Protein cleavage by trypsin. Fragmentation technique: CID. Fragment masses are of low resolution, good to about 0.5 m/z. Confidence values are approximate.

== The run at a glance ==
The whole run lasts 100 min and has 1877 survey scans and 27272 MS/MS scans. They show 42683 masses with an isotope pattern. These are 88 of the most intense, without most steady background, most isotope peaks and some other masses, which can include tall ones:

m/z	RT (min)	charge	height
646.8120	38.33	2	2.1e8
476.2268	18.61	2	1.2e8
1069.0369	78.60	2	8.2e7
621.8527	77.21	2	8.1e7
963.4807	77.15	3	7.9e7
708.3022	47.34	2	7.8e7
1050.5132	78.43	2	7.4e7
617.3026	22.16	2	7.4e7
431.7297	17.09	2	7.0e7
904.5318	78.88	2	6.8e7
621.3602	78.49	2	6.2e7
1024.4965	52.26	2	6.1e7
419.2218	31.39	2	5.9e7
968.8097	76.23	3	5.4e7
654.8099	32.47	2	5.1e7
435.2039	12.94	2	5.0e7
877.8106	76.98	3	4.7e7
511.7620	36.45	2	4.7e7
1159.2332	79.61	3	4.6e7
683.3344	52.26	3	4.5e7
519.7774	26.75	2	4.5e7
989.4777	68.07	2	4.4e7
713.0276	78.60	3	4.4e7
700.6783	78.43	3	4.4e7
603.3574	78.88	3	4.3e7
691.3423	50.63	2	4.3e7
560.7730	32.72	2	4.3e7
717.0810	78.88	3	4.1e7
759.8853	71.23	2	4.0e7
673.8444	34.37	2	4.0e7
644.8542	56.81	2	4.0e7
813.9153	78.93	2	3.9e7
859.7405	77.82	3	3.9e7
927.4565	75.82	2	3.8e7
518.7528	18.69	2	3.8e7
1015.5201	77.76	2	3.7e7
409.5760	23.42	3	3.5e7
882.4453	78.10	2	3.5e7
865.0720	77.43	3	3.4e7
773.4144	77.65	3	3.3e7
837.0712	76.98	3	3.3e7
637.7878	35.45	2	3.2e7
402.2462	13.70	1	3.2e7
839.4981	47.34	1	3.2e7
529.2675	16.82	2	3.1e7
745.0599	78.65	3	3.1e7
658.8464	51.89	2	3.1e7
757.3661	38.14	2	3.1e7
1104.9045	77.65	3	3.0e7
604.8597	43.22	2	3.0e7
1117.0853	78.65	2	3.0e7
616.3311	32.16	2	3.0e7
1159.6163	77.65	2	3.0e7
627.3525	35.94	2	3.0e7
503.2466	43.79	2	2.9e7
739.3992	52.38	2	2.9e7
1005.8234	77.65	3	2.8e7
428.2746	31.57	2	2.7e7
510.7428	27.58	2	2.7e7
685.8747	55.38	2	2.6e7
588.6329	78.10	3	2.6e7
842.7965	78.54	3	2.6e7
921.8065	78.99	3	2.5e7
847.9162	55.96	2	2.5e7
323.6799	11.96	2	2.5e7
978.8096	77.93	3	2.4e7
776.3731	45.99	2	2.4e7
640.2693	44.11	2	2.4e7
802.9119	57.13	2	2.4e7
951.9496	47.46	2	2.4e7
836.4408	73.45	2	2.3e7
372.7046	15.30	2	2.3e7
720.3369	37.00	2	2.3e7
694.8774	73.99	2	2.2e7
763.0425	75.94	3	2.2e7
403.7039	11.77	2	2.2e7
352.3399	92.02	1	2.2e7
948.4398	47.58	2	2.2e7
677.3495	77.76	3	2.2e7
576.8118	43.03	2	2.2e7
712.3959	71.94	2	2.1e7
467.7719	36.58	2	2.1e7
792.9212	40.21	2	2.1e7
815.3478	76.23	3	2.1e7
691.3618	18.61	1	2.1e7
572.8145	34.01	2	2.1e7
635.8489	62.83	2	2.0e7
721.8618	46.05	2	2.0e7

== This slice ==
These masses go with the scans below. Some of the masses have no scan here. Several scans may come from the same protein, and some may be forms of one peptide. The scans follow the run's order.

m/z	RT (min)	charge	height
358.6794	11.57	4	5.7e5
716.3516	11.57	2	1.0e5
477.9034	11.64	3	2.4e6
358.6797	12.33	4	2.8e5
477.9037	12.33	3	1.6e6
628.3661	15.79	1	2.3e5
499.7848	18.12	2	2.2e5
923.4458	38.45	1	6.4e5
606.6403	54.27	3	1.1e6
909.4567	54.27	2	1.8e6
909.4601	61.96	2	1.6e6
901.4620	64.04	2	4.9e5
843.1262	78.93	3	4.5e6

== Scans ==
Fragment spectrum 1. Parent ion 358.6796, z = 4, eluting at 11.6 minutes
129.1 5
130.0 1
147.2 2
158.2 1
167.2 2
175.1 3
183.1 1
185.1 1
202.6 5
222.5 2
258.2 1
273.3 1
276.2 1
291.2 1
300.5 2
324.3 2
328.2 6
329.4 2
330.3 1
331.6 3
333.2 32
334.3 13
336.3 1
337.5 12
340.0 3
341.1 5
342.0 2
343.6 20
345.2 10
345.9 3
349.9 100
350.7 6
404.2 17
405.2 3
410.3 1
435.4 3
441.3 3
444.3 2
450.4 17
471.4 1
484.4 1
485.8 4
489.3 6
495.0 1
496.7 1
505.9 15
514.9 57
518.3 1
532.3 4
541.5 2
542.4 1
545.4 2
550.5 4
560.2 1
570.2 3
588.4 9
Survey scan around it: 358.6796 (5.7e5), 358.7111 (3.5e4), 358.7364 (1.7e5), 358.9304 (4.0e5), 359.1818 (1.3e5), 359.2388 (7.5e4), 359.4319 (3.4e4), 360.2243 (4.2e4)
Fragment assignments: y3 +GEK 333.2 | y4 +A 404.2 | y6 2+ +EE 331.6 | b6 2+ 337.5 | b8 2+ +PE 450.4 | b9 2+ +E 514.9 | b9 3+ 343.6 | y1-H2O 129.1 | b9-H2O 2+ 505.9 | y4 M+1 405.2
Possible peptides:
- GKEETKPEEAGEK [high]
From: Phosphoglycerate kinase (pgk, A0A1M6EF15, Butyrivibrio fibrisolvens)

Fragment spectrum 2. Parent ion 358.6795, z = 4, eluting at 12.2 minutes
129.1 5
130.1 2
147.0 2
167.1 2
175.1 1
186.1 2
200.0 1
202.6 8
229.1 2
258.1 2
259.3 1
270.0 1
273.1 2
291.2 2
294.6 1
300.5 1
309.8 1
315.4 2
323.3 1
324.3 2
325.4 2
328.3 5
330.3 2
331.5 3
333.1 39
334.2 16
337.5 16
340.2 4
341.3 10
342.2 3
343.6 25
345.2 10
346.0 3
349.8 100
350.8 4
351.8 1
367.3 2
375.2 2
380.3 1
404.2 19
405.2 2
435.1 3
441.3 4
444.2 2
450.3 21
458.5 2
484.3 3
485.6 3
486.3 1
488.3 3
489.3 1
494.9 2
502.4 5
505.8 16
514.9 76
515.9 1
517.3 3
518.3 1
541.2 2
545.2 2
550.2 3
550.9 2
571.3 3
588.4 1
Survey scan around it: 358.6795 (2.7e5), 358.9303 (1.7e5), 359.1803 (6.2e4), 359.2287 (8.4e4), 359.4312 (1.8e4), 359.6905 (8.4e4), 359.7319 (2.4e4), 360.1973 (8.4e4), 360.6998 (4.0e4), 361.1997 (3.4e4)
Same precursor as scan 1. Shared peaks include that scan's b6 2+, b8 2+, b9 2+, b9 3+, y3 and y4.
Fragment assignments: y1 +K 147.0 | y3 +GE 333.1 | y4 +A 404.2 | y9 2+ 494.9 | b5 545.2 | b6 2+ +K 337.5 | b8 2+ +PE 450.3 | b9 2+ +E 514.9 | b9 3+ 343.6 | y1-H2O 129.1 | b9-H2O 2+ 505.8 | y4 M+1 405.2
Possible peptides:
- GKEETKPEEAGEK [high]
From: Phosphoglycerate kinase (pgk, A0A1M6EF15, Butyrivibrio fibrisolvens)

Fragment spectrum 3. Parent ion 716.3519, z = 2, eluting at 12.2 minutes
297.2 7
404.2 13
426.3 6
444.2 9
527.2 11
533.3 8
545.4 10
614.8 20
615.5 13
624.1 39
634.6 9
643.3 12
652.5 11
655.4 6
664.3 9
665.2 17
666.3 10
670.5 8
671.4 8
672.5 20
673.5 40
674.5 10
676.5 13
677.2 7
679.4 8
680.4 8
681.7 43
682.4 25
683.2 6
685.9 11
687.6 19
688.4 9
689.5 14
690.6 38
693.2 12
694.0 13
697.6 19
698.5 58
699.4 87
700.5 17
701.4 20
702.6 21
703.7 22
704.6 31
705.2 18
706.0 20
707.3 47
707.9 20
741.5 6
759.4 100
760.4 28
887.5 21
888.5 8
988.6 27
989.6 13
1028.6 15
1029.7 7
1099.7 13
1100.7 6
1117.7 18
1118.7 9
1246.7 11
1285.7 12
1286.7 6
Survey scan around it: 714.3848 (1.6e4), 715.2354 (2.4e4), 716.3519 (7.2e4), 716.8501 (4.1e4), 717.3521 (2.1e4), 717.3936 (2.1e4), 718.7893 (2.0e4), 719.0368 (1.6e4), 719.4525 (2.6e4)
Fragment assignments: y4 404.2 | y5 +E 533.3 | y7 +PE 759.4 | y8 +K 887.5 | y9 +T 988.6 | y10 +E 1117.7 | y11 +E 1246.7 | y11 2+ 624.1 | b4 444.2 | b5 +T 545.4 | b6 +K 673.5 | b9 +PEE 1028.6 | b10 +A 1099.7 | b12 +GE 1285.7 | y7-H2O 741.5 | b3-H2O 297.2 | b4-H2O 426.3 | b5-H2O 527.2 | b6-H2O 655.4 | precursor-H2O 2+ 707.3 | b6 M+1 674.5 | y7 M+1 760.4 | y8 M+1 888.5 | y9 M+1 989.6 | b9 M+1 1029.7 | y10 M+1 1118.7 | b12 M+1 1286.7
Possible peptides:
- GKEETKPEEAGEK [high]
From: Phosphoglycerate kinase (pgk, A0A1M6EF15, Butyrivibrio fibrisolvens)

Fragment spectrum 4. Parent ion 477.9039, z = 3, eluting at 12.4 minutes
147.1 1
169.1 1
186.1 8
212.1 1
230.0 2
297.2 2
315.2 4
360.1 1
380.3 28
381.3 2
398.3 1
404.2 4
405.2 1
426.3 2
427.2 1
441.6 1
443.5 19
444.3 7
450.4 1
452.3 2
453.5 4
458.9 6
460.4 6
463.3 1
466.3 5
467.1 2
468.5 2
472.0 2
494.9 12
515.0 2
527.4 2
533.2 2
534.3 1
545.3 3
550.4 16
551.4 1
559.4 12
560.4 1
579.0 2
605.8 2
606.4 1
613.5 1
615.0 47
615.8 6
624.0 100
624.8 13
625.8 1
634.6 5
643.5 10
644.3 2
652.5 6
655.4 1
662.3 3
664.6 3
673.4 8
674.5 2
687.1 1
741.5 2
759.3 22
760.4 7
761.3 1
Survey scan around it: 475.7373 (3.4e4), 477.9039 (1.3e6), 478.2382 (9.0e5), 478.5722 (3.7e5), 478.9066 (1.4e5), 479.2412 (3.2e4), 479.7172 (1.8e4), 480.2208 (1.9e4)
Same neutral mass as scan 3, at another charge and at about the same time. Recurring here: scan 3's b5, b6, y4, y5, y7 and y11 2+.
Fragment assignments: y4 404.2 | y5 +E 533.2 | y6 +E 662.3 | y7 +P 759.3 | y7 2+ 380.3 | y9 2+ +TK 494.9 | y10 2+ +E 559.4 | y11 2+ +E 624.0 | b2 +GK 186.1 | b5 +EET 545.3 | b6 +K 673.4 | b11 2+ 579.0 | b12 2+ +E 643.5 | y11-H2O 2+ 615.0 | b3-H2O 297.2 | b10 2+ or y10-H2O 2+ 550.4 | y4 M+1 405.2 | b6 M+1 674.5 | y7 M+1 760.4
Possible peptides:
- GKEETKPEEAGEK [high]
From: Phosphoglycerate kinase (pgk, A0A1M6EF15, Butyrivibrio fibrisolvens)

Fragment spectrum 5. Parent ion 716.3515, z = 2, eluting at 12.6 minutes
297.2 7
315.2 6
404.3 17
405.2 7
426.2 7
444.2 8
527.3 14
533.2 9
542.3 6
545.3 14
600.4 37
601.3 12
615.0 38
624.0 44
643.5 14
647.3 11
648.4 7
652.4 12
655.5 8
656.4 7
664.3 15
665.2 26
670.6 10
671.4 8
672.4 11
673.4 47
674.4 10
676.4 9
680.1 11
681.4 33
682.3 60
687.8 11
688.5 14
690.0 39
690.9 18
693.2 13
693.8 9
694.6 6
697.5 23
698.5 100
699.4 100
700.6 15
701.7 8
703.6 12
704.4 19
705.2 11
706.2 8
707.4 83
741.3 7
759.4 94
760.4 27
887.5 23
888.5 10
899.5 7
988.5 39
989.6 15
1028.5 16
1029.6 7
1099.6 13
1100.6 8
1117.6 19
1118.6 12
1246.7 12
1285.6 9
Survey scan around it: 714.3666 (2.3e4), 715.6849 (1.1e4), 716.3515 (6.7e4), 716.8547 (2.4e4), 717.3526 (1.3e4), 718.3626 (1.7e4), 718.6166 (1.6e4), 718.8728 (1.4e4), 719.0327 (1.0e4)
Same precursor as scan 3 and at about the same time. Recurring here: that scan's y4, y5, y7, y8, y9, y10, y11 and y11 2+.
Fragment assignments: y4 404.3 | y5 +E 533.2 | y7 +PE 759.4 | y8 +K 887.5 | y9 +T 988.5 | y10 +E 1117.6 | y11 +E 1246.7 | y11 2+ 624.0 | b4 444.2 | b5 +T 545.3 | b6 +K 673.4 | b8 +PE 899.5 | b9 +E 1028.5 | b10 +A 1099.6 | b12 +GE 1285.6 | b12 2+ 643.5 | y7-H2O 741.3 | y11-H2O 2+ 615.0 | b3-H2O 297.2 | b4-H2O 426.2 | b5-H2O 527.3 | b6-H2O 655.5 | precursor-H2O 2+ 707.4 | b6 M+1 674.4 | y7 M+1 760.4 | y8 M+1 888.5 | y9 M+1 989.6 | b9 M+1 1029.6 | y10 M+1 1118.6
Possible peptides:
- GKEETKPEEAGEK [high]
From: Phosphoglycerate kinase (pgk, A0A1M6EF15, Butyrivibrio fibrisolvens)

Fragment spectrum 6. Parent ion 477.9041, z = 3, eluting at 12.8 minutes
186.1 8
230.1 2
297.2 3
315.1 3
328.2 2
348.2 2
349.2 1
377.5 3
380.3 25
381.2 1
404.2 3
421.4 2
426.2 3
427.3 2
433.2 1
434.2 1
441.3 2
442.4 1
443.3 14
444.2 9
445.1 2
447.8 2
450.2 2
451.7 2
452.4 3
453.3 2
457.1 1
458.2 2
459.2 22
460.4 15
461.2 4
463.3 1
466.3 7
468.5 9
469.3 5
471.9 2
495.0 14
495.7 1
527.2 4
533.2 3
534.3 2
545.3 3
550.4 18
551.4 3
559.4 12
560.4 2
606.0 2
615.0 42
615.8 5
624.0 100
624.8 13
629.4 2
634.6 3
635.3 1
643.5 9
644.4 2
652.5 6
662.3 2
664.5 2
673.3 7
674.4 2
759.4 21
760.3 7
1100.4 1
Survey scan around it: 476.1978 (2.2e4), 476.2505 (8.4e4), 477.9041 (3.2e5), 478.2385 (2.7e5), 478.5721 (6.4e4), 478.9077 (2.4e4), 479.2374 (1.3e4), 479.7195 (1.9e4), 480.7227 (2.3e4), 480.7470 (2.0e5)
The same precursor as scan 4 and at about the same time. Shared peaks include scan 4's y4, y5, y6, y7, y7 2+, y9 2+, y10 2+ and y11 2+.
Fragment assignments: y4 404.2 | y5 +E 533.2 | y6 +E 662.3 | y7 +P 759.4 | y7 2+ 380.3 | y9 2+ +TK 495.0 | y10 2+ +E 559.4 | y11 2+ +E 624.0 | y12 3+ +K 459.2 | b2 +GK 186.1 | b5 +EET 545.3 | b6 +K 673.3 | b8 2+ +PE 450.2 | b12 2+ 643.5 | y11-H2O 2+ 615.0 | b3-H2O 297.2 | b4-H2O 426.2 | b5-H2O 527.2 | b6-H2O 2+ 328.2 | b10 2+ or y10-H2O 2+ 550.4 | y5 M+1 534.3 | b6 M+1 674.4 | y7 M+1 760.3
Possible peptides:
- GKEETKPEEAGEK [high]
From: Phosphoglycerate kinase (pgk, A0A1M6EF15, Butyrivibrio fibrisolvens)

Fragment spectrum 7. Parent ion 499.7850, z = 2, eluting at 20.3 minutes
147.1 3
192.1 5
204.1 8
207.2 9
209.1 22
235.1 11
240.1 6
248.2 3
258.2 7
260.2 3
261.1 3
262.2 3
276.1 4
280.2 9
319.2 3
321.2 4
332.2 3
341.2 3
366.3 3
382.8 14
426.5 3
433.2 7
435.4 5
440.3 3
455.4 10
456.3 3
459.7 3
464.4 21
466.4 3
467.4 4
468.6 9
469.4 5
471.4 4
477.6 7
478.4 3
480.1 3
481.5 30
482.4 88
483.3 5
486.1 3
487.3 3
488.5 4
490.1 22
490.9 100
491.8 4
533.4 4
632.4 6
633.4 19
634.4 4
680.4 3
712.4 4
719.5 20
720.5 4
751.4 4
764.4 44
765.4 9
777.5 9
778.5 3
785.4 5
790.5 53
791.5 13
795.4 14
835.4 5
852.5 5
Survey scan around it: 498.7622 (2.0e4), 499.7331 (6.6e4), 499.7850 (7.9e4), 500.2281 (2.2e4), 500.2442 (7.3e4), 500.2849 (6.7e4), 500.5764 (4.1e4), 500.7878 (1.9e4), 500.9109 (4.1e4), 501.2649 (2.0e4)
Fragment assignments: y1 +K 147.1 | y2 +T 248.2 | y5 +SVV 533.4 | y6 +V 632.4 | y7 +S 719.5 | y8 +A 790.5 | y9 2+ +H 464.4 | b2 +AH 209.1 | b3 +A 280.2 | b5 +SV 466.4 | b8 +SVV 751.4 | b9 +T 852.5 | y9-H2O 2+ 455.4 | precursor-H2O 2+ 490.9 | y7 M+1 720.5 | y8 M+1 791.5
Possible peptides:
- AHASVSVVTK [high]
From: Phosphoglycerate kinase (pgk, A0A1M6EF15, Butyrivibrio fibrisolvens)

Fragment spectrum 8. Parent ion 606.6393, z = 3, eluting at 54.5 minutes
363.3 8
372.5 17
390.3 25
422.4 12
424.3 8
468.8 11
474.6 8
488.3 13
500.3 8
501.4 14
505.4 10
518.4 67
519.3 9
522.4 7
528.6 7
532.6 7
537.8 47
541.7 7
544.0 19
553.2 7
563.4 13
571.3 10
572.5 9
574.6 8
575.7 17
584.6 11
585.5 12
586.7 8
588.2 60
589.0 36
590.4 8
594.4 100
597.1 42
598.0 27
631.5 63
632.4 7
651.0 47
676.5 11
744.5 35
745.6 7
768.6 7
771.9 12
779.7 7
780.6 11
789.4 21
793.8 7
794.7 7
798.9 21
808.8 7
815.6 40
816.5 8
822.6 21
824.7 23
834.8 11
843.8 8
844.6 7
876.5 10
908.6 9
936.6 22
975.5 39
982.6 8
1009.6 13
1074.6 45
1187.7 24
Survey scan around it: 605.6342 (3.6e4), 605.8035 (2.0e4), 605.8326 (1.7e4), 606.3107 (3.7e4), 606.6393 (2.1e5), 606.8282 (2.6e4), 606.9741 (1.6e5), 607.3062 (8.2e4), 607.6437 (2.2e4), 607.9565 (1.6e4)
Fragment assignments: y3 +NTR 390.3 | y4 +Q 518.4 | y5 +L 631.5 | y6 +L 744.5 | y7 2+ +V 422.4 | y15 2+ 824.7 | b9 876.5 | b10 +V 975.5 | b10 2+ 488.3 | b11 +V 1074.6 | b11 2+ 537.8 | b12 +L 1187.7 | b12 2+ 594.4 | b13 2+ +L 651.0 | b15 2+ +QN 771.9 | b16 2+ +T 822.6 | y4-H2O 500.3 | y15-H2O 2+ 815.6 | b12-H2O 2+ 585.5 | y4 M+1 519.3 | y5 M+1 632.4 | y6 M+1 745.6
Possible peptides:
- AVADM[Oxidation]AEGDVVLLQNTR [high]
From: Phosphoglycerate kinase (pgk, A0A1M6EF15, Butyrivibrio fibrisolvens)

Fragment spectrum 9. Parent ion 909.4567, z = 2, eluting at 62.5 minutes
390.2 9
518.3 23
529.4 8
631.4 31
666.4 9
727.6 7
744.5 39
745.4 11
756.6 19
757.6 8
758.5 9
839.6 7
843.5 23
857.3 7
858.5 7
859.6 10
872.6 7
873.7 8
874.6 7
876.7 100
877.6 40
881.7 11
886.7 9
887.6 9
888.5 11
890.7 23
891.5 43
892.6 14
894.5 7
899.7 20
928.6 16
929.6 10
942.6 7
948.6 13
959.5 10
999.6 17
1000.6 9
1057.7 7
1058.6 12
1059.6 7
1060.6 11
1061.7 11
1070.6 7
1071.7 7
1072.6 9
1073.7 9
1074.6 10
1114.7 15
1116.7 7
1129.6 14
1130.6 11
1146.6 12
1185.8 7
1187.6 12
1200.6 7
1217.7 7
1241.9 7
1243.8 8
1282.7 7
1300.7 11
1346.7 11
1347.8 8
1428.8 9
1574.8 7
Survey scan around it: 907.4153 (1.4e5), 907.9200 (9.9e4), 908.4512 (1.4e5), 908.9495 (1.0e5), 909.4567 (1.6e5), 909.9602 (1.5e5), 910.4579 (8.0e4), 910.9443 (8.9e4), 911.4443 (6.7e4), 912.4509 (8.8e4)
The same neutral mass as scan 8, in a different charge state, but 8 min later. The peaks in common include scan 8's b11, b12, y3, y4, y5 and y6.
Fragment assignments: y3 +NTR 390.2 | y4 +Q 518.3 | y5 +L 631.4 | y6 +L 744.5 | y7 +V 843.5 | y8 +V 942.6 | y9 +D 1057.7 | y9 2+ 529.4 | y10 +G 1114.7 | y11 +E 1243.8 | b11 1074.6 | b12 +L 1187.6 | b13 +L 1300.7 | b14 +Q 1428.8 | y6-NH3 727.6 | b13-H2O 1282.7 | y6 M+1 745.4
Possible peptides:
- AVADM[Oxidation]AEGDVVLLQNTR [high]
From: Phosphoglycerate kinase (pgk, A0A1M6EF15, Butyrivibrio fibrisolvens)

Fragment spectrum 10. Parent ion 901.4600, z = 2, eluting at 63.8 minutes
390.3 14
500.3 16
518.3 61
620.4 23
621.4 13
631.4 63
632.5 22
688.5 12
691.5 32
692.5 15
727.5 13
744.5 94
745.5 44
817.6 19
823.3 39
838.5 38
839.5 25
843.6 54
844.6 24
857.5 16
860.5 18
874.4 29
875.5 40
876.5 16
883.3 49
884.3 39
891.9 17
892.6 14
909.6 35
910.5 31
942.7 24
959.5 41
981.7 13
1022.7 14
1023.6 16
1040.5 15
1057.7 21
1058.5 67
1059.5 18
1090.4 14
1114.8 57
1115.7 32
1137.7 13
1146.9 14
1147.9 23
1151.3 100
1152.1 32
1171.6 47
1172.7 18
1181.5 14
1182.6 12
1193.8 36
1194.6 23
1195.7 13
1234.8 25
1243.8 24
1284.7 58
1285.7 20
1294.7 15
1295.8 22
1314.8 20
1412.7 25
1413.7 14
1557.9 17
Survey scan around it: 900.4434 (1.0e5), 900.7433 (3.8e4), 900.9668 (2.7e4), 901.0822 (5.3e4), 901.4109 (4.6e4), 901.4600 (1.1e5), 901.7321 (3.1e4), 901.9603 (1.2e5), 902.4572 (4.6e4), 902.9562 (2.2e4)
Relative to scan 8, the neutral mass is about 15.99 Da lighter. Recurring here: that scan's y3, y4, y5 and y6. Shifted by that mass: scan 8's b9 to 860.5, b10 to 959.5, b11 to 1058.5, b12 to 1171.6.
Fragment assignments: y3 +NTR 390.3 | y4 +Q 518.3 | y5 +L 631.4 | y6 +L 744.5 | y7 +V 843.6 | y8 +V 942.7 | y9 +D 1057.7 | y10 +G 1114.8 | y11 +E 1243.8 | y12 +A 1314.8 | b7 688.5 | b9 +GD 860.5 | b10 +V 959.5 | b11 +V 1058.5 | b12 +L 1171.6 | b13 +L 1284.7 | b14 +Q 1412.7 | y4-H2O 500.3 | b11-H2O 1040.5 | precursor-H2O 2+ 892.6 | y5 M+1 632.5 | y7 M+1 844.6 | b11 M+1 1059.5 | y10 M+1 1115.7 | b12 M+1 1172.7 | b13 M+1 1285.7 | b14 M+1 1413.7
Possible peptides:
- AVADMAEGDVVLLQNTR [high]
From: Phosphoglycerate kinase (pgk, A0A1M6EF15, Butyrivibrio fibrisolvens)

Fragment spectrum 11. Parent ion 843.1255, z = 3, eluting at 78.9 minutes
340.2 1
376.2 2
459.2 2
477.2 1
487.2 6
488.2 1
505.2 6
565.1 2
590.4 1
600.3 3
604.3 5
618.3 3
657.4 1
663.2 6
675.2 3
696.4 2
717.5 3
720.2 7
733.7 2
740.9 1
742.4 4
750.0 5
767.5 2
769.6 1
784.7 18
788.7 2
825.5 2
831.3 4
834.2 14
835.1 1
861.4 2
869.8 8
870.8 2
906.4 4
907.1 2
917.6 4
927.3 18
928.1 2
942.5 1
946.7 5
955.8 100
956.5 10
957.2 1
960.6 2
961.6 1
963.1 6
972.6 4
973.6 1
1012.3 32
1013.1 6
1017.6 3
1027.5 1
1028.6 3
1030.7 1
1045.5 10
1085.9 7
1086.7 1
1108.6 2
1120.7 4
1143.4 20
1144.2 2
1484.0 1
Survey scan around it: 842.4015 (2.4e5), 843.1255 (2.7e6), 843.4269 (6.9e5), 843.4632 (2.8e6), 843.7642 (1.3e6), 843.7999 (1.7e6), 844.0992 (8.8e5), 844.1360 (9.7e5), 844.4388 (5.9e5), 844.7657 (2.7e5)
Fragment assignments: y10 972.6 | y11 2+ +R 565.1 | y13 2+ +PV 663.2 | y14 2+ +N 720.2 | y15 2+ +E 784.7 | y16 2+ +V 834.2 | y17 2+ +A 869.8 | y18 2+ +N[Deamidated] 927.3 | y19 2+ +G 955.8 | y20 2+ +L 1012.3 | y21 2+ +F 1085.9 | y22 2+ +D 1143.4 | b4 505.2 | b5 +L 618.3 | b8 +GN[Deamidated]A 861.4 | y19-H2O 2+ 946.7 | b5-H2O 600.3 | y10 M+1 973.6
Possible peptides:
- EIDFLGN[Deamidated]AVENPVRPFVAILGGAK [fairly high]
- EIDFLGNAVEN[Deamidated]PVRPFVAILGGAK [very low]
Same sequence; the site is what is uncertain.
From: Phosphoglycerate kinase (pgk, A0A1M6EF15, Butyrivibrio fibrisolvens)

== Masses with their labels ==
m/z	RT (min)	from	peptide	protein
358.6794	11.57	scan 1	GKEETKPEEAGEK	pgk
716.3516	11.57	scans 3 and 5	GKEETKPEEAGEK	pgk
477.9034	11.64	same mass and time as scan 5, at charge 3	GKEETKPEEAGEK	pgk
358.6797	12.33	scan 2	GKEETKPEEAGEK	pgk
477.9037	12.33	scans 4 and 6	GKEETKPEEAGEK	pgk
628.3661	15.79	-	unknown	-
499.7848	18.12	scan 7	AHASVSVVTK	pgk
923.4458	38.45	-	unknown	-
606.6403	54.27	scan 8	AVADM[Oxidation]AEGDVVLLQNTR	pgk
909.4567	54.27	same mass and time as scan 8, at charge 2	AVADM[Oxidation]AEGDVVLLQNTR	pgk
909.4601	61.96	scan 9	AVADM[Oxidation]AEGDVVLLQNTR	pgk
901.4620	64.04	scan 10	AVADMAEGDVVLLQNTR	pgk
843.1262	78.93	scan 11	EIDFLGN[Deamidated]AVENPVRPFVAILGGAK (site uncertain)	pgk

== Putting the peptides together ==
- Scans 1, 2, 3, 4, 5, 6, 7, 8, 9, 10 and 11: 4 peptides of Phosphoglycerate kinase (pgk, A0A1M6EF15, Butyrivibrio fibrisolvens). These scans cover residues 106-122, 125-137, 160-169 and 187-210 of its 412 residues.